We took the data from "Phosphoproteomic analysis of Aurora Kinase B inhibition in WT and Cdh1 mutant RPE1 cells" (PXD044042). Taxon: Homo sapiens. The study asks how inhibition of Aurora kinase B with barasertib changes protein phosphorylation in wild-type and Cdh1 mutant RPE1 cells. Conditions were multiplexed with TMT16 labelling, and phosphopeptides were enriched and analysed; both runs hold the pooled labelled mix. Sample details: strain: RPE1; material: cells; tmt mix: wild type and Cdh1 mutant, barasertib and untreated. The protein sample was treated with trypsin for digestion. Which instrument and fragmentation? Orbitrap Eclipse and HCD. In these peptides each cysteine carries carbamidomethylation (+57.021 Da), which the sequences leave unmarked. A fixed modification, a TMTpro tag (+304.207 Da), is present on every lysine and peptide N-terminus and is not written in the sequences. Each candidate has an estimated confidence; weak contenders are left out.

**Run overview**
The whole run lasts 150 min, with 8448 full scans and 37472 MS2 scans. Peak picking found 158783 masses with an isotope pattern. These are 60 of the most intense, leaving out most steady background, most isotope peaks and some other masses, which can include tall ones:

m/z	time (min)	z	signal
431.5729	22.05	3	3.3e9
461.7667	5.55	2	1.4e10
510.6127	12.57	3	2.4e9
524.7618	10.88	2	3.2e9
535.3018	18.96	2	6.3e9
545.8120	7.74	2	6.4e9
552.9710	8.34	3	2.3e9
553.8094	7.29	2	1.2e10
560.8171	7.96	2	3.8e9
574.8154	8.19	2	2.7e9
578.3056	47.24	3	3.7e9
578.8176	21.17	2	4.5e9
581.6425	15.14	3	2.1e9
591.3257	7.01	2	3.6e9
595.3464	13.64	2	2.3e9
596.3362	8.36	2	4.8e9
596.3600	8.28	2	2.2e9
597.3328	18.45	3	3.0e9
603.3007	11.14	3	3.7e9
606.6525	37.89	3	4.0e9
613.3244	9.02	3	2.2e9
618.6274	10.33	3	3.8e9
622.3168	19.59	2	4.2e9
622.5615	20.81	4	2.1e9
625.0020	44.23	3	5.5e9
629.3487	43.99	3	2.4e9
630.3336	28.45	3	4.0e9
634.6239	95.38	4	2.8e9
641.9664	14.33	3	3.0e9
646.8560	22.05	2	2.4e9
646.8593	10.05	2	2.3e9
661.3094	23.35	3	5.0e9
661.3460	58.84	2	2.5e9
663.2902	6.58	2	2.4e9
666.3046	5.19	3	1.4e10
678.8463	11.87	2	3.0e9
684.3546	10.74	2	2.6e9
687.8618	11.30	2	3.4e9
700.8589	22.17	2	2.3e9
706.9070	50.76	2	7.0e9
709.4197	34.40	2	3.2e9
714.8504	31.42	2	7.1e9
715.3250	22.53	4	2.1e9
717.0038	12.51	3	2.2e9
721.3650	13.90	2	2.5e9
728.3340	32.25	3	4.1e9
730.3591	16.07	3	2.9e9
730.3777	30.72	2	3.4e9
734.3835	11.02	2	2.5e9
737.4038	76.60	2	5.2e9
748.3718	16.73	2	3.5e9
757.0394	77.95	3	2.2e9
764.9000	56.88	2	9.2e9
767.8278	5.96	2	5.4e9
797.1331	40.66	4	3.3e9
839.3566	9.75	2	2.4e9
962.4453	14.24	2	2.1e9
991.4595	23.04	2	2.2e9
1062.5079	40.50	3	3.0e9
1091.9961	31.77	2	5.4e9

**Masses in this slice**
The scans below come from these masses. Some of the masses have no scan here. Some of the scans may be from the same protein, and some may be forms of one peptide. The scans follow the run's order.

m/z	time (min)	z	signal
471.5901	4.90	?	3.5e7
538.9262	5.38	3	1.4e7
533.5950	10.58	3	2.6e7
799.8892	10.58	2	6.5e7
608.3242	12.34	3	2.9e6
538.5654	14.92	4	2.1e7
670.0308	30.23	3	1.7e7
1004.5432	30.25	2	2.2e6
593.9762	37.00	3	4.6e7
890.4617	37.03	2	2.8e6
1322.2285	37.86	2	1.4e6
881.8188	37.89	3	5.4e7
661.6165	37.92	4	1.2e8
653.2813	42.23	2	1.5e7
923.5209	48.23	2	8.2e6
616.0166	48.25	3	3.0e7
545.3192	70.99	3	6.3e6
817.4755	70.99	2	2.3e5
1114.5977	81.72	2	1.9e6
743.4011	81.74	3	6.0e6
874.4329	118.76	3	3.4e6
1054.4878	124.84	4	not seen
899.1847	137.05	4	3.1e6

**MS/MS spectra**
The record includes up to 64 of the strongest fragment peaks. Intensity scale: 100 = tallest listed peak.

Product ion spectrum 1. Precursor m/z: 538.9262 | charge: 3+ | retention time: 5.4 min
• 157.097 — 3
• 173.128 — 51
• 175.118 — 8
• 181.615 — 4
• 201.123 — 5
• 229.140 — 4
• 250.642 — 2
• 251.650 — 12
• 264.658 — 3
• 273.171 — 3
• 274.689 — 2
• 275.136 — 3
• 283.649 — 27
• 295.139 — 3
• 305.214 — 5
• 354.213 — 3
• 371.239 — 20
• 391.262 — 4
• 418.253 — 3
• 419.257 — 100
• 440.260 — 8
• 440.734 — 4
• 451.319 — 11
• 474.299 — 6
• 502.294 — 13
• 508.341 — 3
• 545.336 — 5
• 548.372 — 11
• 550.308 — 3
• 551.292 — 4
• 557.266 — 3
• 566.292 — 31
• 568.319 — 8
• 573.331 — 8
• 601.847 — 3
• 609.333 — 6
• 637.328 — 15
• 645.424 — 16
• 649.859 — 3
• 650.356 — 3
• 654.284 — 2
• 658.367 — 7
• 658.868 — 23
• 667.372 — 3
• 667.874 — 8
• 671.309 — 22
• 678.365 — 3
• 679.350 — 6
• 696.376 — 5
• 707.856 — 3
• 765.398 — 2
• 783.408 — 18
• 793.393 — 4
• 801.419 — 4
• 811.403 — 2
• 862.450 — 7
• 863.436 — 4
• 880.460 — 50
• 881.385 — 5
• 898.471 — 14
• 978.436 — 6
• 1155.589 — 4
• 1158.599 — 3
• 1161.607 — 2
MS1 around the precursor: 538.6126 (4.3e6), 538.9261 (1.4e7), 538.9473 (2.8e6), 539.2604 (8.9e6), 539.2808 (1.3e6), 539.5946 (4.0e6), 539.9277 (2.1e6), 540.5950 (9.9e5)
Sequence: NM(+15.99)APSQQS(+79.97)PVR, confident, 99%
From: Abl interactor 2 (ABI2, Q9NYB9)
Interpreted peaks:
175.118,y1
371.239,y3
881.385,y7
978.436,y8
419.257,b1
566.292,b2
637.328,b3
354.213,y3-NH3
440.260,y4-H3PO4
568.319,y5-H3PO4
696.376,y6-H3PO4
783.408,y7-H3PO4
880.460,y8-H3PO4
440.734,y8-H3PO4++
502.294,b2-CH4SO
573.331,b3-CH4SO
391.262,a1
609.333,a3
305.214,cleaved tag

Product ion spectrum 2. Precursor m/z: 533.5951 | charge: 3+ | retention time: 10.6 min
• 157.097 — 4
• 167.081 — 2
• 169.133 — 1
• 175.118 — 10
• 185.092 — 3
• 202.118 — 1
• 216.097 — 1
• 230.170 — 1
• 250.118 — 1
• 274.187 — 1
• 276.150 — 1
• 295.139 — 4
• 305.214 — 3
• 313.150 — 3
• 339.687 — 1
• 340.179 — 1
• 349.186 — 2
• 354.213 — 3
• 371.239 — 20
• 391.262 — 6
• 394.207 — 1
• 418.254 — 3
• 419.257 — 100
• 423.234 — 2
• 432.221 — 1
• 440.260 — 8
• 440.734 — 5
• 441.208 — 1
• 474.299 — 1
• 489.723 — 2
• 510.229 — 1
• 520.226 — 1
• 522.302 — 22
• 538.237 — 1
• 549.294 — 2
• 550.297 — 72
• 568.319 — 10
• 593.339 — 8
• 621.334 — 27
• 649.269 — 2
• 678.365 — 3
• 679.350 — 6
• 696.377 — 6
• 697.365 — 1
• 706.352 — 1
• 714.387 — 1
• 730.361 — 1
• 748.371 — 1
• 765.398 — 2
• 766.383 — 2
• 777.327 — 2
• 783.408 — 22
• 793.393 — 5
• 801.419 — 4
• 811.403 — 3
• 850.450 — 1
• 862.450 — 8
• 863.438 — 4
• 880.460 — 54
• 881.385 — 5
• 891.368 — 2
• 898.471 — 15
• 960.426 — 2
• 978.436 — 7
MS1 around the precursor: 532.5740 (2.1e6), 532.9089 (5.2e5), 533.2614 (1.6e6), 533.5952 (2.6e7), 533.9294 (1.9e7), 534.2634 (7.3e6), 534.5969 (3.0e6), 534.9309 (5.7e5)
Compared with scan 1, this peptide measures about 15.99 Da lighter. The peaks in common include that scan's b1, y1, y3, y7 and y8. Shifted by that mass: scan 1's b2 to 550.297, b3 to 621.334.
Sequence: NMAPSQQS(+79.97)PVR, confident, 99%
From: Abl interactor 2 (ABI2, Q9NYB9)
Interpreted peaks:
175.118,y1
274.187,y2
371.239,y3
538.237,y4
881.385,y7
978.436,y8
489.723,y8++
419.257,b1
550.297,b2
621.334,b3
354.213,y3-NH3
440.260,y4-H3PO4
520.226,y4-H2O
568.319,y5-H3PO4
649.269,y5-NH3
696.377,y6-H3PO4
777.327,y6-NH3
783.408,y7-H3PO4
880.460,y8-H3PO4
960.426,y8-H2O
440.734,y8-H3PO4++
391.262,a1
522.302,a2
593.339,a3
157.097,internal PS-CO
167.081,internal PS-H2O
185.092,internal PS
216.097,internal SQ
295.139,internal PSQ-H2O
313.150,internal PSQ
441.208,internal PSQQ
305.214,cleaved tag

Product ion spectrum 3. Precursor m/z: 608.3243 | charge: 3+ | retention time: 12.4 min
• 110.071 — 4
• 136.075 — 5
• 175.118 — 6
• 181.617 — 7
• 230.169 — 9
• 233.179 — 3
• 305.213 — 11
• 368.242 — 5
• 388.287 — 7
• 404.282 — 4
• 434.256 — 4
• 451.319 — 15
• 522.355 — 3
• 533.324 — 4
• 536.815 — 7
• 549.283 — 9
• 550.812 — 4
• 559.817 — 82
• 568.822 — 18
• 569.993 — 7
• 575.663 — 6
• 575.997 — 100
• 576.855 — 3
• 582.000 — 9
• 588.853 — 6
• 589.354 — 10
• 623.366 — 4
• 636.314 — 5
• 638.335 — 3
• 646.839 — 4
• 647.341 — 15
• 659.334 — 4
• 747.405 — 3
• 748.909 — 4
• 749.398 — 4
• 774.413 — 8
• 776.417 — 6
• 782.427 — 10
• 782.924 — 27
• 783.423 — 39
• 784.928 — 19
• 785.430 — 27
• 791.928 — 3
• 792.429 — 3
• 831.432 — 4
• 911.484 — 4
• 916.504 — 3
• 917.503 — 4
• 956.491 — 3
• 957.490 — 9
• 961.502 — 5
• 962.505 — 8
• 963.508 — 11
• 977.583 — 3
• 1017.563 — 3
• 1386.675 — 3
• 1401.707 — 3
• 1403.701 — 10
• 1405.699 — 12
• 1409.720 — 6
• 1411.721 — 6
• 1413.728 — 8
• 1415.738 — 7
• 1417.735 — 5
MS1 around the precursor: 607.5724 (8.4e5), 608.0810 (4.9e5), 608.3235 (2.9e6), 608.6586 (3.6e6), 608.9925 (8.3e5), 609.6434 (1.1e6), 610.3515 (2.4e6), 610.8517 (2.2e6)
Sequence: EDSLTAS(+79.97)QRK, likely, 75%; alternatively EDSLT(+79.97)ASQRK, unlikely, 15%
Positional isomers that this scan does not fully resolve.
From: Small EDRK-rich factor 1 (SERF1A, O75920)
Interpreted peaks (best match):
451.319,y1
368.242,y3++
434.256,b1
549.283,b2
636.314,b3
749.398,b4
956.491,y5-NH3
588.853,y8-H3PO4++
575.663,precursor-H3PO4+++
305.213,cleaved tag

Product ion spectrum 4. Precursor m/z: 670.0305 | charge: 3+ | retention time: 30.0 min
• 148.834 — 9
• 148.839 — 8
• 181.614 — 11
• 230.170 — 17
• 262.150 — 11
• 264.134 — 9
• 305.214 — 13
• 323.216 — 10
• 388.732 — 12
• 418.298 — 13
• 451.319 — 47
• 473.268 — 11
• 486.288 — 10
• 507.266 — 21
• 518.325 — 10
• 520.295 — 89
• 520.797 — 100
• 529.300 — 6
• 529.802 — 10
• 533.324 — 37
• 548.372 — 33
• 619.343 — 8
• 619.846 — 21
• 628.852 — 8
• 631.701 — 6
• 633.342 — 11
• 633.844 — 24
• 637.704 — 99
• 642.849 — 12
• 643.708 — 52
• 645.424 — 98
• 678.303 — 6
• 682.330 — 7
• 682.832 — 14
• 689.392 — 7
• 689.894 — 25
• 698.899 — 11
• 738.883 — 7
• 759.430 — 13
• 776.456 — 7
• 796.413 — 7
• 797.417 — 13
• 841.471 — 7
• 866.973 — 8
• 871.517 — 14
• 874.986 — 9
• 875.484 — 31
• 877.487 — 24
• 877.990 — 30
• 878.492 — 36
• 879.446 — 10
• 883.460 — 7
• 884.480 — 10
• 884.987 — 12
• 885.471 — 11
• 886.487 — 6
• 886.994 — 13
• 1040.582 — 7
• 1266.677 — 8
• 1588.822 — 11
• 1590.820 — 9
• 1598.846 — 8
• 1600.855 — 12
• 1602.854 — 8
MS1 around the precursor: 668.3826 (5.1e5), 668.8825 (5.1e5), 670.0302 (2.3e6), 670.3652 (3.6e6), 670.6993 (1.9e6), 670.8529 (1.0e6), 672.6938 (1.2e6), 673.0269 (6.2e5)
Sequence: IDSRPPS(+79.97)PEPPK, confident, 99%
From: Zinc finger homeobox protein 3 (ZFHX3, Q15911)
Interpreted peaks:
451.319,y1
548.372,y2
645.424,y3
323.216,y3++
871.517,y5
418.298,b1
533.324,b2
776.456,b4
388.732,b4++
682.330,b9++
689.392,y10-H3PO4++
759.430,b4-NH3
520.295,b7-H3PO4++
633.342,b9-H3PO4++
305.214,cleaved tag
520.797,b7-H3PO4++ isotope

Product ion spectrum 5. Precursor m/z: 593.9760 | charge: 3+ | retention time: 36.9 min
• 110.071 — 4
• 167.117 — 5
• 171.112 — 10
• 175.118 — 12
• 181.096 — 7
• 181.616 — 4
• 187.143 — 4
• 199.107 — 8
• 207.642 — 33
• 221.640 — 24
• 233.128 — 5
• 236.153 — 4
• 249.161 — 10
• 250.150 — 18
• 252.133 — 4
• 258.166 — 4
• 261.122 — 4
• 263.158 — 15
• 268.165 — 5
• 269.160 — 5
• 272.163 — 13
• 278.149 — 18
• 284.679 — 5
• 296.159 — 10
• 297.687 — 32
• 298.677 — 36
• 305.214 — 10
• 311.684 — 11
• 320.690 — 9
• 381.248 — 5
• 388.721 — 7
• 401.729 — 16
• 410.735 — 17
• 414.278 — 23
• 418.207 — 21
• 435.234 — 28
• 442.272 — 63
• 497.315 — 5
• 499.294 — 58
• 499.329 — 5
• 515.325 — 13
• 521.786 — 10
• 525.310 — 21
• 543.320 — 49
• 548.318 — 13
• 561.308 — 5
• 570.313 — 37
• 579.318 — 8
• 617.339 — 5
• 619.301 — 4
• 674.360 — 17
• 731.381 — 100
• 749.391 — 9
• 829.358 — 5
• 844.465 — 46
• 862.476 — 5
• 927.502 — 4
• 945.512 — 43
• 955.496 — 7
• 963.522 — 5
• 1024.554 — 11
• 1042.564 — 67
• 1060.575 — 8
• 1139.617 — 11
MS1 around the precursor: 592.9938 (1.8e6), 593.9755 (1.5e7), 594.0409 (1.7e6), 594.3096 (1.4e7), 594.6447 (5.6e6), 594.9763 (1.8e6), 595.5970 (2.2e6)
Sequence: HTPPTIGGS(+79.97)LPYR, confident, 99%
From: Abl interactor 2 (ABI2, Q9NYB9)
Interpreted peaks:
175.118,y1
435.234,y3
548.318,y4
829.358,y7
619.301,y11++
442.272,b1
221.640,b1++
543.320,b2
272.163,b2++
320.690,b3++
418.207,y3-NH3
617.339,y5-H3PO4
674.360,y6-H3PO4
731.381,y7-H3PO4
844.465,y8-H3PO4
945.512,y9-H3PO4
1042.564,y10-H3PO4
521.786,y10-H3PO4++
1139.617,y11-H3PO4
570.313,y11-H3PO4++
525.310,b2-H2O
263.158,b2-H2O++
311.684,b3-H2O++
410.735,b5-H2O++
414.278,a1
515.325,a2
171.112,internal IG
181.096,internal TP-H2O
199.107,internal TP
233.128,internal PY-CO
261.122,internal PY
278.149,internal TPP-H2O
296.159,internal TPP
110.071,imm(H)
305.214,cleaved tag

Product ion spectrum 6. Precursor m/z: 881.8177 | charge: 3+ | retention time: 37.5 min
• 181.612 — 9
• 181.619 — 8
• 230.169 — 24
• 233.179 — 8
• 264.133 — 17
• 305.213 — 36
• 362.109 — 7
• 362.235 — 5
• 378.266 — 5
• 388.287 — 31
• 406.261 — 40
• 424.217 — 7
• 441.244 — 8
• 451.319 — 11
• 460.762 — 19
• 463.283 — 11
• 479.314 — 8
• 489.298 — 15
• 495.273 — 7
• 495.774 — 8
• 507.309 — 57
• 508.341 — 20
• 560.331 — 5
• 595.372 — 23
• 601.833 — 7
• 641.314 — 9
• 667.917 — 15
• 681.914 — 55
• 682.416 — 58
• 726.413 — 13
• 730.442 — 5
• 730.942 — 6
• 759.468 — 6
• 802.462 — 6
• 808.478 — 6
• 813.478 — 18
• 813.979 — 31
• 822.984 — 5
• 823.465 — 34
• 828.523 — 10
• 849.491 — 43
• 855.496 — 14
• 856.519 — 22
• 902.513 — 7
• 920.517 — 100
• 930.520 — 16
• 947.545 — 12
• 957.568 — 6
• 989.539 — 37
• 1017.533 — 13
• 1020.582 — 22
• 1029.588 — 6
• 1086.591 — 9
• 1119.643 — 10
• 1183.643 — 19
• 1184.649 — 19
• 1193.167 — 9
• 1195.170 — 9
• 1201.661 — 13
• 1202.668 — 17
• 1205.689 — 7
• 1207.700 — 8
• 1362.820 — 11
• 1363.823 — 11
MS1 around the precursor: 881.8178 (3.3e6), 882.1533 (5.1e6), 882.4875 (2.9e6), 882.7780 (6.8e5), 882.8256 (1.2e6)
Sequence: TTPPTQKPPS(+79.97)PPMSGK, confident, 99%
From: Abl interactor 2 (ABI2, Q9NYB9)
Interpreted peaks:
451.319,y1
508.341,y2
595.372,y3
726.413,y4
823.465,y5
920.517,y6
460.762,y6++
641.314,y9++
406.261,b1
507.309,b2
802.462,b5
930.520,b6
1362.820,b7
681.914,b7++
730.442,b8++
902.513,y6-H2O
989.539,y7-H3PO4
495.273,y7-H3PO4++
1086.591,y8-H3PO4
1183.643,y9-H3PO4
808.478,y10-H3PO4++
489.298,b2-H2O
813.478,b10-H3PO4++
378.266,a1
479.314,a2
362.109,internal PPS(+79.97)
424.217,internal PPTQ
759.468,internal PTQK
856.519,internal PPTQK
305.213,cleaved tag
682.416,b7++ isotope
730.942,b8++ isotope
813.979,b10-H3PO4++ isotope
1184.649,y9-H3PO4 isotope
1363.823,b7 isotope

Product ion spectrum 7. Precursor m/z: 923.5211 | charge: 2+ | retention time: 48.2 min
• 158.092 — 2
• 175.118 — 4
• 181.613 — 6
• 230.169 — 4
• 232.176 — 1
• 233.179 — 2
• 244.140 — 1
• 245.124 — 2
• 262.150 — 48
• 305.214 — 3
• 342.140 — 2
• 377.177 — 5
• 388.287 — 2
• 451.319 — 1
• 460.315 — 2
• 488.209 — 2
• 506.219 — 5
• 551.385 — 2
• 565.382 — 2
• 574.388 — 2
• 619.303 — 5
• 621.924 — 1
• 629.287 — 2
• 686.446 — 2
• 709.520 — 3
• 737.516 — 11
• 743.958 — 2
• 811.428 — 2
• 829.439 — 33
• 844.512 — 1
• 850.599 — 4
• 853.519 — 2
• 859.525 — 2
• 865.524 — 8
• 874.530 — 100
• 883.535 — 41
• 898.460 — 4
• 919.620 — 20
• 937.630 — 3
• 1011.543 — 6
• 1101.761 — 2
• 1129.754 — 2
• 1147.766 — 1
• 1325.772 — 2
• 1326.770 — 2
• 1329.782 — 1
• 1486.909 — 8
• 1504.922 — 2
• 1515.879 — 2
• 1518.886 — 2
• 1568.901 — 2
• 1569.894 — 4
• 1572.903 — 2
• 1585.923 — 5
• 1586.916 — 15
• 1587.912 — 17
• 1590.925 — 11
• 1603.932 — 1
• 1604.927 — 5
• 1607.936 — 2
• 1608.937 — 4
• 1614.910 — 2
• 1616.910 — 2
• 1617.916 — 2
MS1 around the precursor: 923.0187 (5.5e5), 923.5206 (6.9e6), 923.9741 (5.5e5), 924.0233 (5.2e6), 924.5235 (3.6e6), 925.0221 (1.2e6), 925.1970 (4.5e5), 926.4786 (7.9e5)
Sequence: KLS(+79.97)PIIEDSR, confident, 99%
From: Mitotic checkpoint serine/threonine-protein kinase BUB1 beta (BUB1B, O60566)
Interpreted peaks:
175.118,y1
262.150,y2
377.177,y3
506.219,y4
619.303,y5
829.439,y7
737.516,b1
850.599,b2
158.092,y1-NH3
244.140,y2-H2O
245.124,y2-NH3
488.209,y4-H2O
811.428,y7-H2O
898.460,y8-H3PO4
1011.543,y9-H3PO4
919.620,b3-H3PO4
1129.754,b5-H3PO4
565.382,b5-H3PO4++
621.924,b6-H3PO4++
686.446,b7-H3PO4++
1486.909,b8-H3PO4
743.958,b8-H3PO4++
709.520,a1
874.530,precursor-H3PO4++
305.214,cleaved tag

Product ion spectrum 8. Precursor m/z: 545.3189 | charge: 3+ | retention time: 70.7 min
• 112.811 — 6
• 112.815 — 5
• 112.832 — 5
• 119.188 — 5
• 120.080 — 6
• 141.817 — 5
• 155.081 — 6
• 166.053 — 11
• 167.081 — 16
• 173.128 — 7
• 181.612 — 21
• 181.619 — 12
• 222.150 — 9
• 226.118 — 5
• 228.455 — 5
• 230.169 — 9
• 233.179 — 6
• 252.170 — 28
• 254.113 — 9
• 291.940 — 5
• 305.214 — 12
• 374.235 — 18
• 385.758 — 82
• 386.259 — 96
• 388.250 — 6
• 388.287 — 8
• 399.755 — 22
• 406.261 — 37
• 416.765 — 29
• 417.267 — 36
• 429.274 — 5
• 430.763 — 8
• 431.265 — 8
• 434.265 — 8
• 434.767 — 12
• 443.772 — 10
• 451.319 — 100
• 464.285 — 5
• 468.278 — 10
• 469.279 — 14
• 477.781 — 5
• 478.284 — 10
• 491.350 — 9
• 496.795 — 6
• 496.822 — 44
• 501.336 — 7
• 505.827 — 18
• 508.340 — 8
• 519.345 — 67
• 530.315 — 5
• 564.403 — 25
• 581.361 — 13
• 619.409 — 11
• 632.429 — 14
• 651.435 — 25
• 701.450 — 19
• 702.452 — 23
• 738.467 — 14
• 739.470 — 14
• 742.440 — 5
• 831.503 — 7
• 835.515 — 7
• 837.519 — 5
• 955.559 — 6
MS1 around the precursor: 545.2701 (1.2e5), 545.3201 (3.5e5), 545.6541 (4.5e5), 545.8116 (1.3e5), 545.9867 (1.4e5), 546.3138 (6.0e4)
Sequence: TLLS(+79.97)PSSIK, confident, 99%
From: Zinc finger homeobox protein 3 (ZFHX3, Q15911)
Interpreted peaks:
451.319,y1
564.403,y2
651.435,y3
738.467,y4
835.515,y5
406.261,b1
519.345,b2
632.429,b3
501.336,b2-H2O
701.450,b4-H3PO4
491.350,a2
305.214,cleaved tag

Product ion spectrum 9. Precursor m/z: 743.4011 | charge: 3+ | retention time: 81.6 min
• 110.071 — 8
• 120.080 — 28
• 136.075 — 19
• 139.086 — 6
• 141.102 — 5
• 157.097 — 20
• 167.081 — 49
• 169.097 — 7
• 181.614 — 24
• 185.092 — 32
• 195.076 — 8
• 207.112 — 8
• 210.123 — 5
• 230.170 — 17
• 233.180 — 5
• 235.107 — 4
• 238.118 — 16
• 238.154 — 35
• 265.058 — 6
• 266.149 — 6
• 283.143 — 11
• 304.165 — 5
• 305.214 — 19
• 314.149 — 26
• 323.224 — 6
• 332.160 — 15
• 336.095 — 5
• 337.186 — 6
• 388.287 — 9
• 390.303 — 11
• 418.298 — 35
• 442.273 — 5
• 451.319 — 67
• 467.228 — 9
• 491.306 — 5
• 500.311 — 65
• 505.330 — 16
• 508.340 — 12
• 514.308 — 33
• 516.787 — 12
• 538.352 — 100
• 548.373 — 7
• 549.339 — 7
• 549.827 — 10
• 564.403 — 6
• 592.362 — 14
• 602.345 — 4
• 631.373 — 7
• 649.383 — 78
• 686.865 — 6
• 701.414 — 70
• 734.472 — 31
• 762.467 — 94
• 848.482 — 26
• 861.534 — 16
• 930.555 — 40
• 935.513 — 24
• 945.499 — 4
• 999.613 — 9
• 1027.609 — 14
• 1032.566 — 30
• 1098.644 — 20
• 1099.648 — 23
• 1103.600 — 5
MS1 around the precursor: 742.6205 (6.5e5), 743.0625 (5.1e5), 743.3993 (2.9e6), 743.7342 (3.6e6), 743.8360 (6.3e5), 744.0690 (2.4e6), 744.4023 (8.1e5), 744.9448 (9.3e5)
Sequence: LSSGLVS(+79.97)PAPSFYSK, confident, 99%
From: Zinc finger homeobox protein 3 (ZFHX3, Q15911)
Interpreted peaks:
451.319,y1
538.352,y2
701.414,y3
848.482,y4
935.513,y5
1032.566,y6
516.787,y6++
1103.600,y7
418.298,b1
505.330,b2
592.362,b3
649.383,b4
762.467,b5
861.534,b6
631.373,b4-H2O
930.555,b7-H3PO4
1027.609,b8-H3PO4
1098.644,b9-H3PO4
390.303,a1
734.472,a5
141.102,internal PA-CO
157.097,internal PS-CO
167.081,internal PS-H2O
169.097,internal PA
185.092,internal PS
207.112,internal SF-CO
235.107,internal SF
265.058,internal S(+79.97)P
266.149,internal PAP
314.149,internal PSF-H2O
332.160,internal PSF
336.095,internal S(+79.97)PA
120.080,imm(F)
136.075,imm(Y)
305.214,cleaved tag
1099.648,b9-H3PO4 isotope

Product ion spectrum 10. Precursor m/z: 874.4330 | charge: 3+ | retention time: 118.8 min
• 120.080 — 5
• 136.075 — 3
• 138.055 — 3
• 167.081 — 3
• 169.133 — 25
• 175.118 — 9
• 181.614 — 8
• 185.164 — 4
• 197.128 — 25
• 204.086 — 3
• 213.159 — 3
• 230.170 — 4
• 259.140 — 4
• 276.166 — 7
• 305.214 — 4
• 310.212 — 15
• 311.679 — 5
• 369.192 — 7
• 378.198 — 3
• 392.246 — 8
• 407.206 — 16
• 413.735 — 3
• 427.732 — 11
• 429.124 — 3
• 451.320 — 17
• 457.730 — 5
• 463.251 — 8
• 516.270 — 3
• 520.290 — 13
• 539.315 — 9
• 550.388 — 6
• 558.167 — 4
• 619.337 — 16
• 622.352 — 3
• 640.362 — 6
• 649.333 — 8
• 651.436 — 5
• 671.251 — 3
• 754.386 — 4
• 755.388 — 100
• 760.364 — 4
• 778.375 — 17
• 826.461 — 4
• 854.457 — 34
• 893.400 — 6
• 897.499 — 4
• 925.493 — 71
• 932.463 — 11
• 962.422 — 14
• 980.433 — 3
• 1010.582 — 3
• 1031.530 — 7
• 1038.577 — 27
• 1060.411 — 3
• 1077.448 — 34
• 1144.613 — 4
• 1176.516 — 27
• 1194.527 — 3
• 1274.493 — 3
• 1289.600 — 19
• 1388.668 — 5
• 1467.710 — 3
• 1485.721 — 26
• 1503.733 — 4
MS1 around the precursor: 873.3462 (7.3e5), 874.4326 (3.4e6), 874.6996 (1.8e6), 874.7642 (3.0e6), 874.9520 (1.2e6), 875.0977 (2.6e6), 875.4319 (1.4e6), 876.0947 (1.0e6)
Sequence: SFTDVALPVLVDS(+79.97)DEEIMTR, confident, 99%
From: Transmembrane protein 87B (TMEM87B, Q96K49)
Interpreted peaks:
175.118,y1
276.166,y2
407.206,y3
520.290,y4
649.333,y5
778.375,y6
893.400,y7
1274.493,y10
392.246,b1
539.315,b2
640.362,b3
755.388,b4
854.457,b5
925.493,b6
1038.577,b7
259.140,y2-NH3
760.364,y6-H2O
962.422,y8-H3PO4
1077.448,y9-H3PO4
1176.516,y10-H3PO4
1289.600,y11-H3PO4
1388.668,y12-H3PO4
1485.721,y13-H3PO4
622.352,b3-H2O
826.461,a5
897.499,a6
1010.582,a7
169.133,internal PV-CO
185.164,internal VL-CO
197.128,internal PV
213.159,internal VL
310.212,internal LPV
120.080,imm(F)
305.214,cleaved tag

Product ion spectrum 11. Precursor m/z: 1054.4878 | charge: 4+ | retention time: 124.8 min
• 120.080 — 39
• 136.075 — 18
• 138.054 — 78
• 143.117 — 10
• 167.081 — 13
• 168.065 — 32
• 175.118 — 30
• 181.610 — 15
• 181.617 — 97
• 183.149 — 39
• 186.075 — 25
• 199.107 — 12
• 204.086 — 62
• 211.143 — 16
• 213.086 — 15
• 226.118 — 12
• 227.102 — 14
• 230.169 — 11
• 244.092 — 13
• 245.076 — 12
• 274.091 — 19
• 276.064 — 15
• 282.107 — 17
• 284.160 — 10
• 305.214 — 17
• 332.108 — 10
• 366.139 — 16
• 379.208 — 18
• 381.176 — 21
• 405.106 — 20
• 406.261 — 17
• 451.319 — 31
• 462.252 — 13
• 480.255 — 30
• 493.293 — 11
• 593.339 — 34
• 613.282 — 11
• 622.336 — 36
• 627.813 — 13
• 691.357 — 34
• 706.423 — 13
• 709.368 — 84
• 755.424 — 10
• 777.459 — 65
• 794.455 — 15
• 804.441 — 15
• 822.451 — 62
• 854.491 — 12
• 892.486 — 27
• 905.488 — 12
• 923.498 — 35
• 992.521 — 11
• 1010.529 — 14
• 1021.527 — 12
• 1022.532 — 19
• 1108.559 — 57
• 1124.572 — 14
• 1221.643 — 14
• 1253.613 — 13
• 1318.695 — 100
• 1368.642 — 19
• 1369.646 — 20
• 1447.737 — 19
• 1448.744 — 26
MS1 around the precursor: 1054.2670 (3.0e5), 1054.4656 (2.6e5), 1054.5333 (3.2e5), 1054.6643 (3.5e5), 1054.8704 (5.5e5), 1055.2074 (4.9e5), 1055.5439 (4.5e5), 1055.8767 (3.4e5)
Sequence: TSESITSNEDVS(+79.97)PDVCDEFTGIEPLSEDAIITGFR, probable, 90%; alternatively TSESITSNEDVSPDVCDEFT(+79.97)GIEPLSEDAIITGFR, unlikely, 5%
Positional isomers that this scan does not fully resolve.
From: Mitotic checkpoint serine/threonine-protein kinase BUB1 beta (BUB1B, O60566)
Interpreted peaks (best match):
175.118,y1
379.208,y3
480.255,y4
593.339,y5
706.423,y6
777.459,y7
892.486,y8
1021.527,y9
1108.559,y10
1221.643,y11
1318.695,y12
1447.737,y13
406.261,b1
493.293,b2
622.336,b3
709.368,b4
822.451,b5
923.498,b6
1010.529,b7
1124.572,b8
1253.613,b9
1368.642,b10
691.357,b4-H2O
804.441,b5-H2O
905.488,b6-H2O
992.521,b7-H2O
794.455,a5
183.149,internal PL-CO
199.107,internal EP-CO
211.143,internal PL
213.086,internal PD
227.102,internal EP
244.092,internal NE
245.076,internal ED
276.064,internal CD
332.108,internal SED
405.106,internal CDE
613.282,internal PLSEDA
120.080,imm(F)
305.214,cleaved tag
1369.646,b10 isotope
1448.744,y13 isotope

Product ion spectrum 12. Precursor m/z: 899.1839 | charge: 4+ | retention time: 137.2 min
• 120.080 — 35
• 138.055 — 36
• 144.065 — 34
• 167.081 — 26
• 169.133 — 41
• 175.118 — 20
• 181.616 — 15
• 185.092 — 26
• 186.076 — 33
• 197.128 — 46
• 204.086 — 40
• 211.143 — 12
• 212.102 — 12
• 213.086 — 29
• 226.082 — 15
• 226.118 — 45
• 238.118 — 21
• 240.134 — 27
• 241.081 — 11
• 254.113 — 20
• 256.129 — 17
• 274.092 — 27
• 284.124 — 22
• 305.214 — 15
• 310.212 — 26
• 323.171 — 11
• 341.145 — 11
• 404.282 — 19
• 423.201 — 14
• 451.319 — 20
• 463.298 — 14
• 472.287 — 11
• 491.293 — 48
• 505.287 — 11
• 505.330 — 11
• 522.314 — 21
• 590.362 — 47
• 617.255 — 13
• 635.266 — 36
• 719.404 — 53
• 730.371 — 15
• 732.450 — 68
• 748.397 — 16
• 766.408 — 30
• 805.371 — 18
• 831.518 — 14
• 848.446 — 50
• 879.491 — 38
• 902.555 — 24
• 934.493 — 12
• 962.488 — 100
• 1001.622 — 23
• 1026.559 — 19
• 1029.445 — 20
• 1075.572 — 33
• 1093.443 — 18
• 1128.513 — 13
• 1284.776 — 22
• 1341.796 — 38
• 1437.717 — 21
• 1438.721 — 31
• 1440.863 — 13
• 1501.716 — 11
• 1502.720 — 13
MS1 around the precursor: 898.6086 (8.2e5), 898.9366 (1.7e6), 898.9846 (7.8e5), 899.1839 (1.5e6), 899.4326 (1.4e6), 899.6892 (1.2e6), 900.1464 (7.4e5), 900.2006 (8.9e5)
Sequence: WVEENIPSSFTDVALPVLVDS(+79.97)DEEIM(+15.99)TR selected as M+2, likely, 75%; alternatively WVEENIPSSFTDVALPVLVDSDEEIM(+15.99)T(+79.97)R selected as M+2, unlikely, 5%
Positional isomers that this scan does not fully resolve.
From: Transmembrane protein 87B (TMEM87B, Q96K49)
Interpreted peaks (best match):
175.118,y1
423.201,y3
212.102,y3++
491.293,b1
590.362,b2
719.404,b3
848.446,b4
962.488,b5
1075.572,b6
472.287,y4-CH4SO
730.371,y6-CH4SO
1093.443,y9-H3PO4
1501.716,y13-H3PO4
463.298,a1
934.493,a5
310.212,internal LPV
635.266,internal PSSFTD
120.080,imm(F)
305.214,cleaved tag
1502.720,y13-H3PO4 isotope

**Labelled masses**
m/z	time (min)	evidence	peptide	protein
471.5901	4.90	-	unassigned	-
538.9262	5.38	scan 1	NM(+15.99)APSQQS(+79.97)PVR	ABI2
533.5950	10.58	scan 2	NMAPSQQS(+79.97)PVR	ABI2
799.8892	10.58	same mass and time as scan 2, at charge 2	NMAPSQQS(+79.97)PVR	ABI2
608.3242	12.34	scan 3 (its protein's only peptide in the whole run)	EDSLTAS(+79.97)QRK (site uncertain)	SERF1A (rests on one peptide)
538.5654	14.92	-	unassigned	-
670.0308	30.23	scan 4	IDSRPPS(+79.97)PEPPK	ZFHX3
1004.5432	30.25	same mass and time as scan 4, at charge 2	IDSRPPS(+79.97)PEPPK	ZFHX3
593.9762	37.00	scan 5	HTPPTIGGS(+79.97)LPYR	ABI2
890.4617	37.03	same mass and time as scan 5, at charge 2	HTPPTIGGS(+79.97)LPYR	ABI2
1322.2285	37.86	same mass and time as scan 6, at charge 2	TTPPTQKPPS(+79.97)PPMSGK	ABI2
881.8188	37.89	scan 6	TTPPTQKPPS(+79.97)PPMSGK	ABI2
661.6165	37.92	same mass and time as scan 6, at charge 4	TTPPTQKPPS(+79.97)PPMSGK	ABI2
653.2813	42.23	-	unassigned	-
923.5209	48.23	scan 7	KLS(+79.97)PIIEDSR	BUB1B
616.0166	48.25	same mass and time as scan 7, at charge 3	KLS(+79.97)PIIEDSR	BUB1B
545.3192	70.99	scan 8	TLLS(+79.97)PSSIK	ZFHX3
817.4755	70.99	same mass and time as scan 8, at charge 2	TLLS(+79.97)PSSIK	ZFHX3
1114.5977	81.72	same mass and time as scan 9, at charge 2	LSSGLVS(+79.97)PAPSFYSK	ZFHX3
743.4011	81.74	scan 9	LSSGLVS(+79.97)PAPSFYSK	ZFHX3
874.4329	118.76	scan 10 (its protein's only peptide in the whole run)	SFTDVALPVLVDS(+79.97)DEEIMTR	TMEM87B (rests on one peptide)
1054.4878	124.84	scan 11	TSESITSNEDVS(+79.97)PDVCDEFTGIEPLSEDAIITGFR (site uncertain)	BUB1B
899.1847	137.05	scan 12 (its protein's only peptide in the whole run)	WVEENIPSSFTDVALPVLVDS(+79.97)DEEIM(+15.99)TR selected as M+2 (site uncertain)	TMEM87B (rests on one peptide)

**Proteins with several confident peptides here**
- Scans 1, 2, 5 and 6: 3 peptides of Abl interactor 2 (ABI2, Q9NYB9). These scans cover residues 174-189, 220-230 and 360-372 of its 513 residues.
- Scans 4, 8 and 9: 3 peptides of Zinc finger homeobox protein 3 (ZFHX3, Q15911). These scans cover residues 2224-2235, 2798-2806 and 2890-2904 of its 3703 residues.
- Scans 7 and 11: 2 peptides of Mitotic checkpoint serine/threonine-protein kinase BUB1 beta (BUB1B, O60566). These scans cover residues 563-597 and 668-677 of its 1050 residues.
- Scans 10 and 12: 2 peptides of Transmembrane protein 87B (TMEM87B, Q96K49). These scans cover residues 514-541 of its 555 residues.